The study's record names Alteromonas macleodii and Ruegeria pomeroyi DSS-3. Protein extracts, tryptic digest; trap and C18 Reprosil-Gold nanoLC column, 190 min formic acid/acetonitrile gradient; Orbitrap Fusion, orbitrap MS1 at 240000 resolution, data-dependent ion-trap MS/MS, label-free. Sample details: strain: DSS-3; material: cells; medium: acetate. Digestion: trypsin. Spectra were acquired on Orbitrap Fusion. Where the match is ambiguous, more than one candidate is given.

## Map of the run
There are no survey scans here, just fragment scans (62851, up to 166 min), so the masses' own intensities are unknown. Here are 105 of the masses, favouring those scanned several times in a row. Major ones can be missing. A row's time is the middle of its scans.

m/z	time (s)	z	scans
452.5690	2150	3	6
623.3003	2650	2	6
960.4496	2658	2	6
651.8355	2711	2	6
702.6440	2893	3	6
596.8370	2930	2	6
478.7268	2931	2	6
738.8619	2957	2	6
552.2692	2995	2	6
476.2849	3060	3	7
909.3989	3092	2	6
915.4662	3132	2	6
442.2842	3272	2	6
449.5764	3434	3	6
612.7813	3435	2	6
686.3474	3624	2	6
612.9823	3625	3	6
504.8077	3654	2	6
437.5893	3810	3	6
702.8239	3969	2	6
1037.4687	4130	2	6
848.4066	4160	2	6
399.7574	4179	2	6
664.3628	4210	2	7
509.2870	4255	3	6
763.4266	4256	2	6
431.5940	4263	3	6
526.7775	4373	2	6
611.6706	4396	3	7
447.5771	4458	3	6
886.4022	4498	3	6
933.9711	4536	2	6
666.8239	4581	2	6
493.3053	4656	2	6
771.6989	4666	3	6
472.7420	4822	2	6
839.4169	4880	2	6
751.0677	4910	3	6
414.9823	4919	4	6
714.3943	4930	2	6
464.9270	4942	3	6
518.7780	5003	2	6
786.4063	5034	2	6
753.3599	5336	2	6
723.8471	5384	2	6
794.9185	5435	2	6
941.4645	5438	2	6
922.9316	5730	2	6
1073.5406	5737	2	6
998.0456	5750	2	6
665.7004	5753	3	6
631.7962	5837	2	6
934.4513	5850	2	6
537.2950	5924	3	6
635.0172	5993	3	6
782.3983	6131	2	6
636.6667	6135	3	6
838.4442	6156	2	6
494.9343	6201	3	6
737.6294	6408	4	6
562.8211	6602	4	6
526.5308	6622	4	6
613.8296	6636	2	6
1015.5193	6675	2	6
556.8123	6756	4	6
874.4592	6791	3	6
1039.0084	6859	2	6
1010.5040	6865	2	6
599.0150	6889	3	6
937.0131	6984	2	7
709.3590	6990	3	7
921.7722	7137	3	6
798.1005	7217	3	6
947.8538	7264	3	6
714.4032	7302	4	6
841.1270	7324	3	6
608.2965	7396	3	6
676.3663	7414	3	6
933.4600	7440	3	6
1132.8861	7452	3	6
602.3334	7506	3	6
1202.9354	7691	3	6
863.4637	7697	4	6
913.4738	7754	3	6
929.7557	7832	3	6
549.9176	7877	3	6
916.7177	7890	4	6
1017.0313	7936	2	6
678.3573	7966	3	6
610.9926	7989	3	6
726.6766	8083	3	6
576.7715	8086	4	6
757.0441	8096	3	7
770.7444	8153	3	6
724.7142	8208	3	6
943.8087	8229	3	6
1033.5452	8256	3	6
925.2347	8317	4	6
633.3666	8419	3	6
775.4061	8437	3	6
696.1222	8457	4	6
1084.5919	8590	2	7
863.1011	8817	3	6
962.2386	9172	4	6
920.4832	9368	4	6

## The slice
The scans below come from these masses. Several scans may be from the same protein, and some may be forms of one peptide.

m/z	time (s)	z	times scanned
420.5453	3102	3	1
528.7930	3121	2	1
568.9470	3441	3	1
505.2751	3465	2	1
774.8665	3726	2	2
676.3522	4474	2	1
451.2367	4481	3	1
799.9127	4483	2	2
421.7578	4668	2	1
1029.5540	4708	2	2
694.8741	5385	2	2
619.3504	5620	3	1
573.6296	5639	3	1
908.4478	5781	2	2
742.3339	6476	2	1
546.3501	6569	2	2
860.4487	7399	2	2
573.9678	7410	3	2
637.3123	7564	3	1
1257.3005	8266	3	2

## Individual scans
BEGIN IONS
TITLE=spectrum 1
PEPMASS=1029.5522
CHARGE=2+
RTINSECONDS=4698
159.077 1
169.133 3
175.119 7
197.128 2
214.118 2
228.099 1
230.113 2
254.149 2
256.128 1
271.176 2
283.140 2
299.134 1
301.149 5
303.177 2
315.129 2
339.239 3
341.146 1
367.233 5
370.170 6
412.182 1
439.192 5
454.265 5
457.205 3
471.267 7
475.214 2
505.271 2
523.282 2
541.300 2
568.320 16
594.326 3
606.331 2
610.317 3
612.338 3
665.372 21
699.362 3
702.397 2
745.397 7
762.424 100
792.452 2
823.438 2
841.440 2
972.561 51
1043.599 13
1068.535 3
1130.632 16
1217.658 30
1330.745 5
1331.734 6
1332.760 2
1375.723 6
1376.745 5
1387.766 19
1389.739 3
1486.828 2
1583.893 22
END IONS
Assignments:
  175.119 y1
  303.177 y2
  471.267 y4
  568.320 y5
  665.372 y6
  762.424 y7
  972.561 y9
  1043.599 y10
  1130.632 y11
  1217.658 y12
  1330.745 y13
  1387.766 y14
  1486.828 y15
  1583.893 y16
  792.452 y16²⁺
  214.118 b3
  301.149 b4
  475.214 b6
  841.440 b10
  745.397 y7-NH3
  283.140 b4-H2O
  370.170 b5-H2O
  457.205 b6-H2O
  1068.535 b13-H2O
  1375.723 b16-H2O
  159.077 int(AS)
  169.133 int(PV-CO)
  197.128 int(PV)
  230.113 int(AAS)
  254.149 int(PVG)
  256.128 int(SAP)
  367.233 int(PVGL)
  454.265 int(PVGLS)
  541.300 int(PVGLSS)
First choice: AAASSSPVGLSSAPLPPPPAQR [firm, 99%]
Protein: Hydrogenobyrinate a,c-diamide synthase (cobB, Q5LPH6)

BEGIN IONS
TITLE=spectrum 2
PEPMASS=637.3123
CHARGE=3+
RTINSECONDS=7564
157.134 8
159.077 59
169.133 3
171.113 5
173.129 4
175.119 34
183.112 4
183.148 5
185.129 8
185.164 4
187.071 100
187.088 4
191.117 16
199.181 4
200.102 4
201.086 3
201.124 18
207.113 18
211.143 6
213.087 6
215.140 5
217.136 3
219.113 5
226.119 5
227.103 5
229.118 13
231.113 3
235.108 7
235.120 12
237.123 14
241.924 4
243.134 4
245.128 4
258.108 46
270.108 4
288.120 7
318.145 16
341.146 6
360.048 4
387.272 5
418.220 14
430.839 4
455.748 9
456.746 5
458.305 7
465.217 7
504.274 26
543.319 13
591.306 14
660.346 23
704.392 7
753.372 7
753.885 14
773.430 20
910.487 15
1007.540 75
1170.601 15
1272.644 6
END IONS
Assignments:
  175.119 y1
  418.220 y3
  660.346 y5
  773.430 y6
  910.487 y7
  455.748 y7²⁺
  1007.540 y8
  504.274 y8²⁺
  1170.601 y9
  753.372 y12²⁺
  187.071 b2
  258.108 b3
  159.077 a2
  191.117 int(AF-CO)
  207.113 int(FS-CO)
  215.140 int(LE-CO)
  219.113 int(AF)
  235.108 int(FS)
  235.120 int(PH)
  243.134 int(LE)
First choice: DAAFSFTYPHLLEGWR [firm, 99%]
Protein: Hydrogenobyrinate a,c-diamide synthase (cobB, Q5LPH6)

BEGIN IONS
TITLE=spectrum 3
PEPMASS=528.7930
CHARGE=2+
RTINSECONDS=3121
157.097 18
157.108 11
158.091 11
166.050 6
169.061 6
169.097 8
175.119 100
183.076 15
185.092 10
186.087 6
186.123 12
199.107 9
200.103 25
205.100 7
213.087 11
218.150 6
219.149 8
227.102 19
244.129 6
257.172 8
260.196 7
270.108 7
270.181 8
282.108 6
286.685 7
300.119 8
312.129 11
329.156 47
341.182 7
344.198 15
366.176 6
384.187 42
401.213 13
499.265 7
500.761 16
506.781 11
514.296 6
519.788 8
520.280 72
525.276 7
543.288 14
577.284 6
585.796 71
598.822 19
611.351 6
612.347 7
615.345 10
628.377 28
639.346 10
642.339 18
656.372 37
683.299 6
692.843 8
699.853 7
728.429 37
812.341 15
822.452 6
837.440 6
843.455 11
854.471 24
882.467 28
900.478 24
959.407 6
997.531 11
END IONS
Assignments:
  175.119 y1
  401.213 y3
  514.296 y4
  615.345 y5
  728.429 y6
  843.455 y7
  900.478 y8
  329.156 b3
  543.288 b5
  656.372 b6
  882.467 b8
  157.108 y1-H2O
  158.091 y1-NH3
  384.187 y3-NH3
  312.129 b3-NH3
  525.276 b5-H2O
  639.346 b6-NH3
  628.377 a6
  854.471 a8
  519.788 prec-H2O²⁺
  520.280 prec-NH3²⁺
  199.107 int(PE-CO)
  227.102 int(PE)
First choice: RGDLTLPER [firm, 99%]
Protein: Hydrogenobyrinate a,c-diamide synthase (cobB, Q5LPH6)

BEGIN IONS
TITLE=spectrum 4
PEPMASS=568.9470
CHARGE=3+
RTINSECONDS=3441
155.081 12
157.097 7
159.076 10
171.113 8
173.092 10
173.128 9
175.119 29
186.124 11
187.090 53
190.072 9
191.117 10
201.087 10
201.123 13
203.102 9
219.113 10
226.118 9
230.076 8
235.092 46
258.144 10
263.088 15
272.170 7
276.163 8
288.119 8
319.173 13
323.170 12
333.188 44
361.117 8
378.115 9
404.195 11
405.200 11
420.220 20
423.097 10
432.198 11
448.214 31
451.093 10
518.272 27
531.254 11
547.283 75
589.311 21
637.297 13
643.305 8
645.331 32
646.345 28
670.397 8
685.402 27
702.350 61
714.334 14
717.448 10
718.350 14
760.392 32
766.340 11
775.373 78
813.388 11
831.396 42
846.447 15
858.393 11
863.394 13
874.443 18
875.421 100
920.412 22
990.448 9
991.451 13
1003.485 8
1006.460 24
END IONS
Assignments:
  175.119 y1
  319.173 y3
  420.220 y4
  645.331 y6
  323.170 y6²⁺
  702.350 y7
  831.396 y8
  518.272 b4
  589.311 b5
  718.350 b6
  775.373 b7
  874.443 b8
  1003.485 b9
  643.305 b12²⁺
  531.254 y5-NH3
  813.388 y8-H2O
  846.447 a8
First choice: RVFDAEGVEGPQTGSR [firm, 99%]
Protein: Hydrogenobyrinate a,c-diamide synthase (cobB, Q5LPH6)

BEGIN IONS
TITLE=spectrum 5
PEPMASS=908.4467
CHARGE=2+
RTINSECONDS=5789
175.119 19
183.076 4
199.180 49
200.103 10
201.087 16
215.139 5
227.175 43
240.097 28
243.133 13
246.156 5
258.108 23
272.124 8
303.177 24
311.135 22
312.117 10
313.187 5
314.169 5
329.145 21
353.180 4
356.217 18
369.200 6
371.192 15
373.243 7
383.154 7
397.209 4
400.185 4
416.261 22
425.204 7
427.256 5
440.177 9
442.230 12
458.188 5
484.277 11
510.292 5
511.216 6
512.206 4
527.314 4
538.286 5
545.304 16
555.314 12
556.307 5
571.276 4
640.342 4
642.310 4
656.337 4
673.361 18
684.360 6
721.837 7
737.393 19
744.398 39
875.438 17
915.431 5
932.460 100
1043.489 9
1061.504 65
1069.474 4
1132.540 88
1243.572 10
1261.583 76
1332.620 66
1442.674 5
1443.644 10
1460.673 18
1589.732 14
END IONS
Assignments:
  175.119 y1
  246.156 y2
  303.177 y3
  416.261 y4
  545.304 y5
  673.361 y6
  744.398 y7
  875.438 y8
  932.460 y9
  1061.504 y10
  1132.540 y11
  1261.583 y12
  1332.620 y13
  1460.673 y14
  1589.732 y15
  227.175 b2
  356.217 b3
  484.277 b4
  555.314 b5
  684.360 b6
  656.337 y6-NH3
  915.431 y9-NH3
  1043.489 y10-H2O
  1243.572 y12-H2O
  1442.674 y14-H2O
  1443.644 y14-NH3
  721.837 y14-H2O²⁺
  538.286 b5-NH3
  199.180 a2
  527.314 a5
  183.076 int(AE-H2O)
  200.103 int(QA)
  201.087 int(AE)
  215.139 int(LE-CO)
  240.097 int(EQ-H2O)
  243.133 int(LE)
  258.108 int(EQ)
  272.124 int(AEA)
  311.135 int(EQA-H2O)
  329.145 int(EQA)
  353.180 int(LEQ-H2O)
  371.192 int(LEQ)
  400.185 int(QAEA)
  442.230 int(LEQA)
  458.188 int(EQAE)
First choice: LLEQAEAEGMAQELGAR [firm, 99%]
Protein: Phosphoadenosine phosphosulfate reductase (SPO2652, Q5LQ44)

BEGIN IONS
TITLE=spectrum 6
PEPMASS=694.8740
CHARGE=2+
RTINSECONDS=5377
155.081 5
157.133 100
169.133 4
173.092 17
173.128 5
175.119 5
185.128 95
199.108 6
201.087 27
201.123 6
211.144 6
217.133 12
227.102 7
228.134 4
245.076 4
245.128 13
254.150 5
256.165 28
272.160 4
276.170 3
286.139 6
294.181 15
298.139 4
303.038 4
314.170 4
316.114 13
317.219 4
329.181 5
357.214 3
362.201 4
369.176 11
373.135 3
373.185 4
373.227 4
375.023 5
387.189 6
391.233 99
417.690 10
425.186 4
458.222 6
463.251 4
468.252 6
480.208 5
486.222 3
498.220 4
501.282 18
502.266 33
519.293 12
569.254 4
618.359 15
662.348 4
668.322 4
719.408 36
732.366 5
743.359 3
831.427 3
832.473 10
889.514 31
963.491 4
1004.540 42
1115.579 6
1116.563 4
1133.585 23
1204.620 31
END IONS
Assignments:
  294.181 y2
  391.233 y3
  519.293 y4
  618.359 y5
  719.408 y6
  889.514 y8
  1004.540 y9
  1133.585 y10
  1204.620 y11
  185.128 b2
  256.165 b3
  276.170 y2-H2O
  501.282 y4-H2O
  502.266 y4-NH3
  1115.579 y10-H2O
  1116.563 y10-NH3
  157.133 a2
  173.092 int(AE-CO)
  173.128 int(TV-CO)
  201.087 int(AE)
  201.123 int(TV)
  217.133 int(PF-CO)
  228.134 int(VQ)
  245.076 int(ED)
  245.128 int(PF)
  254.150 int(GLT-H2O)
  272.160 int(GLT)
  286.139 int(DGL)
  314.170 int(LAE)
  316.114 int(AED)
  329.181 int(TVQ)
  373.135 int(AEDG)
  373.185 int(QPF)
  387.189 int(DGLT)
First choice: ALAEDGLTVQPFK [firm, 99%]
Protein: Hydrogenobyrinate a,c-diamide synthase (cobB, Q5LPH6)
Likely co-fragmented peptide: AIPEALNGHDVMGLAQTGTGK (3+, m/z 694.02): y4 362.201, y5 463.251, y7 662.348, y10 963.491

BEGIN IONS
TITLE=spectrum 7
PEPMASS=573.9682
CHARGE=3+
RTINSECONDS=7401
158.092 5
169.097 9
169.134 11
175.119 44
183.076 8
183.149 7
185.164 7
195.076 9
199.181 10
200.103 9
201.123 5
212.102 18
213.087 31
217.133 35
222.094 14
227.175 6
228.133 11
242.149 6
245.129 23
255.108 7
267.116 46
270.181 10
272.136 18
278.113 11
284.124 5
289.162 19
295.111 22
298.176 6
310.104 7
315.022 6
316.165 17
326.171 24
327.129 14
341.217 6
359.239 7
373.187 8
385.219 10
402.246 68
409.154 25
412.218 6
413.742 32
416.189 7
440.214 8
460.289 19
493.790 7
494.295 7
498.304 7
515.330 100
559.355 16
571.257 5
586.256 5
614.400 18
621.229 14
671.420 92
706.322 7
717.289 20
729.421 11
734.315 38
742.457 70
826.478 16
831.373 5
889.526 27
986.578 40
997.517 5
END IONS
Assignments:
  175.119 y1
  289.162 y2
  402.246 y3
  515.330 y4
  614.400 y5
  671.420 y6
  742.457 y7
  889.526 y8
  986.578 y9
  493.790 y9²⁺
  295.111 b2
  409.154 b3
  621.229 b5
  734.315 b6
  831.373 b7
  158.092 y1-NH3
  272.136 y2-NH3
  385.219 y3-NH3
  498.304 y4-NH3
  717.289 b6-NH3
  267.116 a2
  706.322 a6
  199.181 int(IL-CO)
  212.102 int(NP)
  213.087 int(PD)
  217.133 int(PF-CO)
  227.175 int(IL)
  228.133 int(LN)
  245.129 int(PF)
  270.181 int(GVI)
  278.113 int(YN)
  316.165 int(PFA)
  326.171 int(PDL)
  327.129 int(NPD)
  341.217 int(ILN)
  373.187 int(PFAG)
  440.214 int(NPDL)
  494.295 y9²⁺ M+1
First choice: MYNPDLPFAGVILNR [firm, 99%]
Protein: Hydrogenobyrinate a,c-diamide synthase (cobB, Q5LPH6)

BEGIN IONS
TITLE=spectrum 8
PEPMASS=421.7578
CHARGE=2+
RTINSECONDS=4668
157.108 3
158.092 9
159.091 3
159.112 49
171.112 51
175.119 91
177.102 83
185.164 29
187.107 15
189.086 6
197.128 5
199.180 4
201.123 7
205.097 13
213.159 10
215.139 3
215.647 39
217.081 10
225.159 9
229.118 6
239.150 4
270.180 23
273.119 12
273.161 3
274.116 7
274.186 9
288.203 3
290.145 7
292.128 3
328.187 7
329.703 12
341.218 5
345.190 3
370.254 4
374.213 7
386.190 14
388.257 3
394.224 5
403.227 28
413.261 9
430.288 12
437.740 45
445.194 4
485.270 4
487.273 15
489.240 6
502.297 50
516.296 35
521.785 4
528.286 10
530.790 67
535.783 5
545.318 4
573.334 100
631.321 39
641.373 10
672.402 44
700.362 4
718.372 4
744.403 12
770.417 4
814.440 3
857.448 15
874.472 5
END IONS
Assignments:
  175.119 y1
  290.145 y2
  403.227 y3
  502.297 y4
  573.334 y5
  672.402 y6
  171.112 b2
  270.180 b3
  341.218 b4
  157.108 y1-H2O
  158.092 y1-NH3
  273.119 y2-NH3
  485.270 y4-NH3
  328.187 int(VLD)
First choice: GLVAVLDR [firm, 99%]
Protein: Phosphoadenosine phosphosulfate reductase (SPO2652, Q5LQ44)
Likely co-fragmented peptide: GFSVSELDVRR (3+, m/z 422.23): b2 205.097, b3 292.128, y3 430.288, y4 545.318, y7 874.472

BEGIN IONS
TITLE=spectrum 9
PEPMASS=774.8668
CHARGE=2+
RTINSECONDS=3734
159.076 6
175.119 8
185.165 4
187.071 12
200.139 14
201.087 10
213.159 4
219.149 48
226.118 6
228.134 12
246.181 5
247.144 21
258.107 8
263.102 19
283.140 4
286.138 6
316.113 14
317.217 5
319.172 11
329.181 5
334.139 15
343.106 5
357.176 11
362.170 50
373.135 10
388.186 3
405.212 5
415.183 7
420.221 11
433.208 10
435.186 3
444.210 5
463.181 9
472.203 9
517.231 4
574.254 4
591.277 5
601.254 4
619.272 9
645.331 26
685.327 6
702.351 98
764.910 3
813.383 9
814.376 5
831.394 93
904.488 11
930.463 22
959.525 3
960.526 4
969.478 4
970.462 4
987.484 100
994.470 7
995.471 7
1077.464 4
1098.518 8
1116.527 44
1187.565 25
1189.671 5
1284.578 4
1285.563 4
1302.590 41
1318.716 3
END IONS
Against scan 4, the neutral mass is about 156.10 Da lighter. The peaks in common include that scan's y1, y3, y4, y6, y7 and y8. Moved by the same mass: that scan's b4 to 362.170 (b3 here), b5 to 433.208 (b4 here), b7 to 619.272 (b6 here).
Assignments:
  175.119 y1
  319.172 y3
  420.221 y4
  645.331 y6
  702.351 y7
  831.394 y8
  930.463 y9
  987.484 y10
  1116.527 y11
  1187.565 y12
  1302.590 y13
  247.144 b2
  362.170 b3
  433.208 b4
  619.272 b6
  685.327 y7-NH3
  813.383 y8-H2O
  814.376 y8-NH3
  969.478 y10-H2O
  970.462 y10-NH3
  1098.518 y11-H2O
  1284.578 y13-H2O
  1285.563 y13-NH3
  219.149 a2
  405.212 a4
  591.277 a6
  159.076 int(TG)
  187.071 int(DA)
  201.087 int(AE)
  226.118 int(PQ)
  258.107 int(AEG)
  263.102 int(FD)
  283.140 int(GPQ)
  286.138 int(EGV)
  316.113 int(DAE)
  334.139 int(FDA)
  357.176 int(AEGV)
  373.135 int(DAEG)
  415.183 int(EGVE)
  463.181 int(FDAE)
First choice: VFDAEGVEGPQTGSR [firm, 99%]
Protein: Hydrogenobyrinate a,c-diamide synthase (cobB, Q5LPH6)

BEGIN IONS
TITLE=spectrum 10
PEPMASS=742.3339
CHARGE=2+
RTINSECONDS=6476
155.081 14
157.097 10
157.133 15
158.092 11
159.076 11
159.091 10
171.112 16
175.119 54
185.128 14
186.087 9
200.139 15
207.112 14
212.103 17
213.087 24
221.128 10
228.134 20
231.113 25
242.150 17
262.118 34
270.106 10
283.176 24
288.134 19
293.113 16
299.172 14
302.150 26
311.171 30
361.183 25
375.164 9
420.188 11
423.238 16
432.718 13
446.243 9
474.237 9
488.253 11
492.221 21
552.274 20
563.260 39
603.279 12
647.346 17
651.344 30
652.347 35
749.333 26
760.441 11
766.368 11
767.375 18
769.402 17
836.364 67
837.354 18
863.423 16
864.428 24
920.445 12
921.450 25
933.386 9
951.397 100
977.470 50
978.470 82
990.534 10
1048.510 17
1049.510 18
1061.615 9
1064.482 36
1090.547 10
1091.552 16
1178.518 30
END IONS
Assignments:
  175.119 y1
  361.183 y3
  492.221 y4
  563.260 y5
  749.333 y6
  836.364 y7
  951.397 y8
  1064.482 y9
  1178.518 y10
  159.076 b2
  420.188 b4
  158.092 y1-NH3
  933.386 y8-H2O
  288.134 b3-H2O
  159.091 immonium W
First choice: ASFNLDSWAMGER [firm, 99%]
Protein: Hydrogenobyrinate a,c-diamide synthase (cobB, Q5LPH6)

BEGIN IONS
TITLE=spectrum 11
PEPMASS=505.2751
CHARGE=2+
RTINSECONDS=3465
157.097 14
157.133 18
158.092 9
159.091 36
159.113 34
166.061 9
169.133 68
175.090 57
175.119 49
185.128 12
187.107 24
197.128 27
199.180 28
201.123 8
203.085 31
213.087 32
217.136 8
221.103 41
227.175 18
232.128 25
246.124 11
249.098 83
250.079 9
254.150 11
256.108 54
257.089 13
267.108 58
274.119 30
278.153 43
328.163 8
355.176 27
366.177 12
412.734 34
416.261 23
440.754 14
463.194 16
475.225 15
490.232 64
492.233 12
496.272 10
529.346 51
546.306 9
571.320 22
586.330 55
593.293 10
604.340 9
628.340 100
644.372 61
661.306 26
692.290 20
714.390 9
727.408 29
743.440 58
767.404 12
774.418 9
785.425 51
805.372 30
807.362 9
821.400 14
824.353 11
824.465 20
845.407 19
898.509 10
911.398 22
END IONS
Assignments:
  175.119 y1
  416.261 y4
  529.346 y5
  644.372 y6
  743.440 y7
  440.754 y8²⁺
  267.108 b2
  366.177 b3
  158.092 y1-NH3
  249.098 b2-H2O
  463.194 b4-H2O
  496.272 prec-H2O²⁺
First choice: EHVDLGAIR [firm, 99%]
Protein: Hydrogenobyrinate a,c-diamide synthase (cobB, Q5LPH6)
Likely co-fragmented peptide: LAPVGPGIER (2+, m/z 504.80): b2 185.128, y5 571.320, y6 628.340, y7 727.408, y8 824.465

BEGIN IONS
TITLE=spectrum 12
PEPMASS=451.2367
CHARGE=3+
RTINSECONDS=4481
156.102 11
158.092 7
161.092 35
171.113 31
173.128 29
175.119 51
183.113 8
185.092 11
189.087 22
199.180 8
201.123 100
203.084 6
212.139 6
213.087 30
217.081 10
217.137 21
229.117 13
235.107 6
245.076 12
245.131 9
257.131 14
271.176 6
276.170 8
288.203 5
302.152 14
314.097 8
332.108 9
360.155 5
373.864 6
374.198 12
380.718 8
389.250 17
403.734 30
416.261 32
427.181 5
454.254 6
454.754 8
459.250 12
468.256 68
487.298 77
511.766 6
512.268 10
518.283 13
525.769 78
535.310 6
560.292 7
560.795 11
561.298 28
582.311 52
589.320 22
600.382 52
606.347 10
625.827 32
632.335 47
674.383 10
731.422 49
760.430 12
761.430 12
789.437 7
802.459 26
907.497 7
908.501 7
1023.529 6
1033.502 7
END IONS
Assignments:
  175.119 y1
  535.310 y4
  606.347 y5
  403.734 y7²⁺
  468.256 y8²⁺
  525.769 y9²⁺
  582.311 y10²⁺
  625.827 y11²⁺
  189.087 b2
  158.092 y1-NH3
  518.283 y4-NH3
  589.320 y5-NH3
  789.437 y7-NH3
  459.250 y8-H2O²⁺
  1033.502 y9-NH3
  161.092 a2
  314.097 int(DES-H2O)
  332.108 int(DES)
First choice: TSIDESIAGFRR [firm, 99%]
Protein: Phosphoadenosine phosphosulfate reductase (SPO2652, Q5LQ44)
Likely co-fragmented peptide: VAMLAGALR (2+, m/z 451.27): b2 171.113, y2 288.203, b3 302.152, y4 416.261, y5 487.298, y6 600.382, y7 731.422, y8 802.459

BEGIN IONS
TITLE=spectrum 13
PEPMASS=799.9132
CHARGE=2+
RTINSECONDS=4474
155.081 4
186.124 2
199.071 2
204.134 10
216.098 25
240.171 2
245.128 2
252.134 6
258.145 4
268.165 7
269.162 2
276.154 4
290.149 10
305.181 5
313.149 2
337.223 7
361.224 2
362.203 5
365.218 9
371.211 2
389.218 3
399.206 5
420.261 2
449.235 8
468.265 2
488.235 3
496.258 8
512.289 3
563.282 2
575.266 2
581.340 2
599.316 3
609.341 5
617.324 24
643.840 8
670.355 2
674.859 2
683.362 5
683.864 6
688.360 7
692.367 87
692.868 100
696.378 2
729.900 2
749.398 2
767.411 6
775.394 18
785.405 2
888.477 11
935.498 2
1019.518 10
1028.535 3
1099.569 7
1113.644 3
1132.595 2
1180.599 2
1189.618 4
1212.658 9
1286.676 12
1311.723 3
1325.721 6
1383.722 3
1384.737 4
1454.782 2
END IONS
Assignments:
  204.134 y2
  305.181 y3
  362.203 y4
  449.235 y5
  617.324 y7
  688.360 y8
  775.394 y9
  888.477 y10
  1019.518 y11
  1132.595 y12
  1189.618 y13
  1286.676 y14
  643.840 y14²⁺
  1383.722 y15
  692.367 y15²⁺
  216.098 b2
  313.149 b3
  186.124 y2-H2O
  599.316 y7-H2O
  670.355 y8-H2O
  683.362 y15-H2O²⁺
  199.071 b2-NH3
  563.282 b6-NH3
  155.081 int(PG)
  252.134 int(PPG)
  268.165 int(PGL)
  365.218 int(PPGL)
  399.206 int(PGLM)
  496.258 int(PPGLM)
  512.289 int(PGLMI)
  609.341 int(PPGLMI)
  683.864 y15-H2O²⁺ M+1
  692.868 y15²⁺ M+1
  1384.737 y15 M+1
First choice: TNPPGLMISAPASGTGK [firm, 99%]
Protein: Hydrogenobyrinate a,c-diamide synthase (cobB, Q5LPH6)

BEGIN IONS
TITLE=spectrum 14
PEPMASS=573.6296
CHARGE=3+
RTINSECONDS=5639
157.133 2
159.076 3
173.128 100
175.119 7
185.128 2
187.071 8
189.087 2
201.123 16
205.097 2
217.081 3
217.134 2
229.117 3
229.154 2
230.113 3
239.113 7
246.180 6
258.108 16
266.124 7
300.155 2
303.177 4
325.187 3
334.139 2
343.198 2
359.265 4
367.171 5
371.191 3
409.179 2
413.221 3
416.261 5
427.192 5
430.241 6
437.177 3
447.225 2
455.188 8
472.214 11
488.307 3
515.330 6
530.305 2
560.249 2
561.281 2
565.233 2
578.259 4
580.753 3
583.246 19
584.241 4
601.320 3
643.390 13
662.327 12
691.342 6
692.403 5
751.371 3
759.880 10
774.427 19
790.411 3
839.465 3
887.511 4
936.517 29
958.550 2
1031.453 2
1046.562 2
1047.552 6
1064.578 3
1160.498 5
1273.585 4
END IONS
Assignments:
  246.180 y2
  359.265 y3
  488.307 y4
  692.403 y6
  839.465 y7
  936.517 y8
  1064.578 y9
  601.320 y10²⁺
  759.880 y13²⁺
  201.123 b2
  229.154 y2-NH3
  1046.562 y9-H2O
  1047.552 y9-NH3
  751.371 y13-NH3²⁺
  173.128 a2
  189.087 int(SE-CO)
  205.097 int(FG)
  217.081 int(SE)
  239.113 int(TH)
  266.124 int(HQ)
  334.139 int(GFE)
  367.171 int(THQ)
  447.225 int(GFEL)
  455.188 int(SETH)
  578.259 int(PFGFE)
  691.342 int(PFGFEL)
First choice: SISETHQPFGFELVK [firm, 99%]
Protein: Phosphoadenosine phosphosulfate reductase (SPO2652, Q5LQ44)

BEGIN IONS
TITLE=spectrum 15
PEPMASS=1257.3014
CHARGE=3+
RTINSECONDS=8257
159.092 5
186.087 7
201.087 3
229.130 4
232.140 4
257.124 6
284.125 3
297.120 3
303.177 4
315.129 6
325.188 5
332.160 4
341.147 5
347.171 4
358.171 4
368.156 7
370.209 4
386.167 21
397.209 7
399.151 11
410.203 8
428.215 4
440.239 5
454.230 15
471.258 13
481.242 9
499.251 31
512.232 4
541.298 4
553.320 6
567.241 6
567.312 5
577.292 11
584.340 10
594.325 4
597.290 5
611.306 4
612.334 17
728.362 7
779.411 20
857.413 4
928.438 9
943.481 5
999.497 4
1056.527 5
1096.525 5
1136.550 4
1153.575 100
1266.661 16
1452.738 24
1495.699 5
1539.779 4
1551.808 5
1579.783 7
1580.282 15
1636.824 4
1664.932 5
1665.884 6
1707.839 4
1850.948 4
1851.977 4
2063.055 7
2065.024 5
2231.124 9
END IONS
Assignments:
  232.140 y2
  303.177 y3
  440.239 y4
  553.320 y5
  779.411 y7
  999.497 y9
  1056.527 y10
  1153.575 y11
  577.292 y11²⁺
  1266.661 y12
  1452.738 y13
  1551.808 y14
  1850.948 y17
  2063.055 y19
  2231.124 y21
  1579.783 y30²⁺
  186.087 b3
  257.124 b4
  386.167 b5
  499.251 b6
  612.334 b7
  943.481 b10
  1539.779 b16
  1636.824 b17
  1136.550 y11-NH3
  368.156 b5-H2O
  481.242 b6-H2O
  594.325 b7-H2O
  229.130 a4
  358.171 a5
  471.258 a6
  584.340 a7
  201.087 int(AE)
  284.125 int(APD)
  315.129 int(GGAE)
  325.188 int(LPGG)
  332.160 int(PFS)
  397.209 int(PLAD)
  399.151 int(PDAD)
  512.232 int(PDADL)
  567.241 int(PAPDAD)
  597.290 int(PLADEA)
  611.306 int(PDADLV)
  159.092 immonium W
  1580.282 y30²⁺ M+1
First choice: AGGAEILPFSPLADEAPAPDADLVWLPGGYPELHAGR [firm, 99%]
Protein: Hydrogenobyrinate a,c-diamide synthase (cobB, Q5LPH6)

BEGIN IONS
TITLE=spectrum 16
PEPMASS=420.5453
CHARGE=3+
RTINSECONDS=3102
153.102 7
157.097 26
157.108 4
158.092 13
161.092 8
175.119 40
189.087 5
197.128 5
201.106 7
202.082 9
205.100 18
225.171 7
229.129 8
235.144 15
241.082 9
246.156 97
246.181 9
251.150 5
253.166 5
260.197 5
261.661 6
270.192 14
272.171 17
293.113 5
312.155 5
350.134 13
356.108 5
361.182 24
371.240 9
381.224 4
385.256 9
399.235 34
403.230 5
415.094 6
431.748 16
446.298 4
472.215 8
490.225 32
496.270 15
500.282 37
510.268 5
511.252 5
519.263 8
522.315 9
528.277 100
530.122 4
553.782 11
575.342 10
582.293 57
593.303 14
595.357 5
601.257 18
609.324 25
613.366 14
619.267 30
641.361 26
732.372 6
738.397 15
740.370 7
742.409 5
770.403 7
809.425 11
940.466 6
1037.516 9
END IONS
Assignments:
  175.119 y1
  246.156 y2
  361.182 y3
  490.225 y4
  619.267 y5
  270.192 b2
  399.235 b3
  528.277 b4
  641.361 b5
  770.403 b6
  157.108 y1-H2O
  158.092 y1-NH3
  229.129 y2-NH3
  472.215 y4-H2O
  601.257 y5-H2O
  253.166 b2-NH3
  381.224 b3-H2O
  510.268 b4-H2O
  511.252 b4-NH3
  371.240 a3
  500.282 a4
  613.366 a5
  742.409 a6
First choice: RLEELEEDAR [firm, 99%]
Protein: Phosphoadenosine phosphosulfate reductase (SPO2652, Q5LQ44)
Likely co-fragmented peptide: STSNIHPMASEHLPR (4+, m/z 419.96): b2 189.087, y2 272.171, y3 385.256, y4 522.315, y7 809.425, y8 940.466, y9 1037.516

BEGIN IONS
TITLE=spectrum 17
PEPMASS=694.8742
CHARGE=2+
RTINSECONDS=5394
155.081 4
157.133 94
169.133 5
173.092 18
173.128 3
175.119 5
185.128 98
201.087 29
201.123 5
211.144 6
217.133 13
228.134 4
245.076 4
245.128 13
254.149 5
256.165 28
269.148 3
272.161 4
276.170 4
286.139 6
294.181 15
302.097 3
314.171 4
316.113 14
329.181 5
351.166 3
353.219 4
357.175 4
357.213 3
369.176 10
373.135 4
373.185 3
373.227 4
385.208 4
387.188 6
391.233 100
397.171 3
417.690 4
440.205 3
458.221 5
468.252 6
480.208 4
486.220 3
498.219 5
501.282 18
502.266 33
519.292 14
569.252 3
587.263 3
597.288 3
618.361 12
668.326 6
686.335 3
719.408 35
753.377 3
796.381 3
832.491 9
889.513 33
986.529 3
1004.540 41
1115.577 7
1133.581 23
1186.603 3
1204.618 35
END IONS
Same precursor as scan 6 and at about the same time. Recurring here: scan 6's y3, y4, y5, y6, y8, y9, y10 and y11.
Assignments:
  294.181 y2
  391.233 y3
  519.292 y4
  618.361 y5
  719.408 y6
  832.491 y7
  889.513 y8
  1004.540 y9
  1133.581 y10
  1204.618 y11
  185.128 b2
  256.165 b3
  385.208 b4
  276.170 y2-H2O
  501.282 y4-H2O
  502.266 y4-NH3
  986.529 y9-H2O
  1115.577 y10-H2O
  1186.603 y11-H2O
  753.377 b8-H2O
  157.133 a2
  357.213 a4
  173.092 int(AE-CO)
  173.128 int(TV-CO)
  201.087 int(AE)
  201.123 int(TV)
  217.133 int(PF-CO)
  228.134 int(VQ)
  245.076 int(ED)
  245.128 int(PF)
  254.149 int(GLT-H2O)
  272.161 int(GLT)
  286.139 int(DGL)
  302.097 int(EDG)
  314.171 int(LAE)
  316.113 int(AED)
  329.181 int(TVQ)
  373.135 int(AEDG)
  373.185 int(QPF)
  387.188 int(DGLT)
First choice: ALAEDGLTVQPFK [firm, 99%]
Protein: Hydrogenobyrinate a,c-diamide synthase (cobB, Q5LPH6)

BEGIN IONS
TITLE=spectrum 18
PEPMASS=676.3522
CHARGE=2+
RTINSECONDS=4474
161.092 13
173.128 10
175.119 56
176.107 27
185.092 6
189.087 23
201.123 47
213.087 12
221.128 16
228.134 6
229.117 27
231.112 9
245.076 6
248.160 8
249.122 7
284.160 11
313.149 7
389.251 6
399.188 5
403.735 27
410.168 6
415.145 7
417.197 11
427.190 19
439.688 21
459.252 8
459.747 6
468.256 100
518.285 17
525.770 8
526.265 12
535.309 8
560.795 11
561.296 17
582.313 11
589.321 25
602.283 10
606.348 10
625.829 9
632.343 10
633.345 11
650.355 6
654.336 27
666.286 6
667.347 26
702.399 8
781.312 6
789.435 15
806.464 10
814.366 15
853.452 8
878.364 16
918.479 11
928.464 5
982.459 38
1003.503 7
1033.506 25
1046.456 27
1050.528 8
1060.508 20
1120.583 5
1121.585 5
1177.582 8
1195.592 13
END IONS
The same neutral mass as scan 12, at another charge and at about the same time. Shared peaks include scan 12's y1, y4, y5, y7²⁺, y8²⁺, y9²⁺, y10²⁺ and y11²⁺.
Assignments:
  175.119 y1
  535.309 y4
  606.348 y5
  806.464 y7
  403.735 y7²⁺
  468.256 y8²⁺
  1050.528 y9
  525.770 y9²⁺
  582.313 y10²⁺
  625.829 y11²⁺
  189.087 b2
  417.197 b4
  1177.582 b11
  518.285 y4-NH3
  589.321 y5-NH3
  702.399 y6-NH3
  789.435 y7-NH3
  918.479 y8-NH3
  459.252 y8-H2O²⁺
  459.747 y8-NH3²⁺
  1033.506 y9-NH3
  284.160 b3-H2O
  399.188 b4-H2O
  161.092 a2
  667.347 prec-H2O²⁺
  173.128 int(SI-CO)
  201.123 int(SI)
  229.117 int(ID)
  245.076 int(DE)
First choice: TSIDESIAGFRR [firm, 99%]
Protein: Phosphoadenosine phosphosulfate reductase (SPO2652, Q5LQ44)

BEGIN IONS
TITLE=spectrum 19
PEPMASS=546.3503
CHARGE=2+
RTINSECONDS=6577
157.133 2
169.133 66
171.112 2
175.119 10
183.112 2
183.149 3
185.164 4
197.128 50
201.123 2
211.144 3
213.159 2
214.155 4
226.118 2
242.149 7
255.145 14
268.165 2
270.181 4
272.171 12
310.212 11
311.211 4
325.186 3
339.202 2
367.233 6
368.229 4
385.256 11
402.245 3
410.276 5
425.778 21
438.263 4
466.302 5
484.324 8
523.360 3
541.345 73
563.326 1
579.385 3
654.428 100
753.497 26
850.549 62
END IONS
Assignments:
  175.119 y1
  272.171 y2
  385.256 y3
  484.324 y4
  541.345 y5
  654.428 y6
  753.497 y7
  850.549 y8
  425.778 y8²⁺
  242.149 b3
  339.202 b4
  255.145 y2-NH3
  368.229 y3-NH3
  214.155 a3
  169.133 int(PV-CO)
  171.112 int(GL)
  183.149 int(LP-CO)
  185.164 int(VL-CO)
  197.128 int(PV)
  211.144 int(LP)
  213.159 int(VL)
  268.165 int(GLP)
  270.181 int(VLG)
  310.212 int(LPV)
  367.233 int(GLPV)
  466.302 int(PVLGV)
  579.385 int(PVLGVL)
First choice: AGLPVLGVLPR [firm, 99%]
Protein: Hydrogenobyrinate a,c-diamide synthase (cobB, Q5LPH6)

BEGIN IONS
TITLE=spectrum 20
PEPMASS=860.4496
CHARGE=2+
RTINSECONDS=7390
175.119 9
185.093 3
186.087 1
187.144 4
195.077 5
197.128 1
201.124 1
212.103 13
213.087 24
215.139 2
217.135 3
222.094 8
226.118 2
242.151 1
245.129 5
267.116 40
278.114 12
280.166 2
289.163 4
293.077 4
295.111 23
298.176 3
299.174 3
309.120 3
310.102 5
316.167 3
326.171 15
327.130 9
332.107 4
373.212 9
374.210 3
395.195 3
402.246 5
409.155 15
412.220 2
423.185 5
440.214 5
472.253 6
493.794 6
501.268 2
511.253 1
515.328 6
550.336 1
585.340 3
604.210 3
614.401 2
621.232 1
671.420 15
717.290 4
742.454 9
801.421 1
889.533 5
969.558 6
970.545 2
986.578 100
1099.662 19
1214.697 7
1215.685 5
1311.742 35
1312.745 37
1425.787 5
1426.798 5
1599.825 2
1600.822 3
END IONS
The same neutral mass as scan 7, in a different charge state and at about the same time. The peaks in common include that scan's y3, y4, y5, y6, y7, y8, y9 and y9²⁺.
Assignments:
  175.119 y1
  289.163 y2
  402.246 y3
  515.328 y4
  614.401 y5
  671.420 y6
  742.454 y7
  889.533 y8
  986.578 y9
  493.794 y9²⁺
  1099.662 y10
  550.336 y10²⁺
  1214.697 y11
  1311.742 y12
  1425.787 y13
  295.111 b2
  409.155 b3
  621.232 b5
  969.558 y9-NH3
  604.210 b5-NH3
  717.290 b6-NH3
  267.116 a2
  185.093 int(PD-CO)
  212.103 int(NP)
  213.087 int(PD)
  217.135 int(PF-CO)
  245.129 int(PF)
  278.114 int(YN)
  316.167 int(PFA)
  326.171 int(PDL)
  327.130 int(NPD)
  440.214 int(NPDL)
  472.253 int(PFAGV)
  585.340 int(PFAGVI)
  1312.745 y12 M+1
  1426.798 y13 M+1
First choice: MYNPDLPFAGVILNR [firm, 99%]
Protein: Hydrogenobyrinate a,c-diamide synthase (cobB, Q5LPH6)

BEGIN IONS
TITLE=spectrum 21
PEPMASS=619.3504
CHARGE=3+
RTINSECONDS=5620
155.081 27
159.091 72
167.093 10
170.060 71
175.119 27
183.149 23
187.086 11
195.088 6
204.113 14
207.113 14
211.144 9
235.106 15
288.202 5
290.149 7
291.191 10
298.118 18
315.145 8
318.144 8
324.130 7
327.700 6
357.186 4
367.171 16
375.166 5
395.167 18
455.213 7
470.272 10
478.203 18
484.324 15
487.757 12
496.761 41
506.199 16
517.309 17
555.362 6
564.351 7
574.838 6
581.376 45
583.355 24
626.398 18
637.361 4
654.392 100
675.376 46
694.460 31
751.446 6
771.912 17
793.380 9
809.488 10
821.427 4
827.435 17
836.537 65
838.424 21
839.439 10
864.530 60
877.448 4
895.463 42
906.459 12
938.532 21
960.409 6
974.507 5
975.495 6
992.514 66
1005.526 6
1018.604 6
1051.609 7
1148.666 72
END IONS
Assignments:
  175.119 y1
  288.202 y2
  517.309 y5
  675.376 y7
  895.463 y9
  992.514 y10
  496.761 y10²⁺
  357.186 b3
  470.272 b4
  583.355 b5
  654.392 b6
  327.700 b6²⁺
  751.446 b7
  864.530 b8
  1018.604 b10
  877.448 y9-H2O
  974.507 y10-H2O
  975.495 y10-NH3
  487.757 y10-H2O²⁺
  555.362 a5
  626.398 a6
  836.537 a8
  318.144 int(PGY)
  375.166 int(PGYG)
First choice: RAELLAPLPGYGTGATLR [firm, 99%]
Protein: Hydrogenobyrinate a,c-diamide synthase (cobB, Q5LPH6)
Likely co-fragmented peptide: WQAEGHPIEDLPPVIR (3+, m/z 619.66): b2 315.145, y4 484.324, y5 581.376, y6 694.460, y7 809.488, y8 938.532, y9 1051.609, y10 1148.666

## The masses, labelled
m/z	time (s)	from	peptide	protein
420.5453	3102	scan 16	RLEELEEDAR	Phosphoadenosine phosphosulfate reductase (Q5LQ44)
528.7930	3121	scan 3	RGDLTLPER	cobB
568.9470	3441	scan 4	RVFDAEGVEGPQTGSR	cobB
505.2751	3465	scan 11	EHVDLGAIR	cobB
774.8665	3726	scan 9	VFDAEGVEGPQTGSR	cobB
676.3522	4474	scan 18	TSIDESIAGFRR	Phosphoadenosine phosphosulfate reductase (Q5LQ44)
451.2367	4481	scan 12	TSIDESIAGFRR	Phosphoadenosine phosphosulfate reductase (Q5LQ44)
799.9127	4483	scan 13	TNPPGLMISAPASGTGK	cobB
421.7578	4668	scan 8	GLVAVLDR	Phosphoadenosine phosphosulfate reductase (Q5LQ44)
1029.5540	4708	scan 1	AAASSSPVGLSSAPLPPPPAQR	cobB
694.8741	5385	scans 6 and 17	ALAEDGLTVQPFK	cobB
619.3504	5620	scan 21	RAELLAPLPGYGTGATLR	cobB
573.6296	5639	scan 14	SISETHQPFGFELVK	Phosphoadenosine phosphosulfate reductase (Q5LQ44)
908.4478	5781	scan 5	LLEQAEAEGMAQELGAR	Phosphoadenosine phosphosulfate reductase (Q5LQ44)
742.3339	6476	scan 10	ASFNLDSWAMGER	cobB
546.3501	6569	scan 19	AGLPVLGVLPR	cobB
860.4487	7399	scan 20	MYNPDLPFAGVILNR	cobB
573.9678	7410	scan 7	MYNPDLPFAGVILNR	cobB
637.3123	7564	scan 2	DAAFSFTYPHLLEGWR	cobB
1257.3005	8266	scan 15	AGGAEILPFSPLADEAPAPDADLVWLPGGYPELHAGR	cobB

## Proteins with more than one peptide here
- Scans 1, 2, 3, 4, 6, 7, 9, 10, 11, 13, 15, 17, 19, 20 and 21: 13 peptides of Hydrogenobyrinate a,c-diamide synthase (cobB, Q5LPH6). These scans cover residues 2-18, 28-40, 58-70, 141-155, 172-191, 217-247, 253-305, 370-387 and 406-421 of its 438 residues.
- Scans 5, 8, 12, 14, 16 and 18: 5 peptides of Phosphoadenosine phosphosulfate reductase (SPO2652, Q5LQ44). These scans cover residues 6-17, 24-40, 64-78, 266-273 and 299-308 of its 319 residues.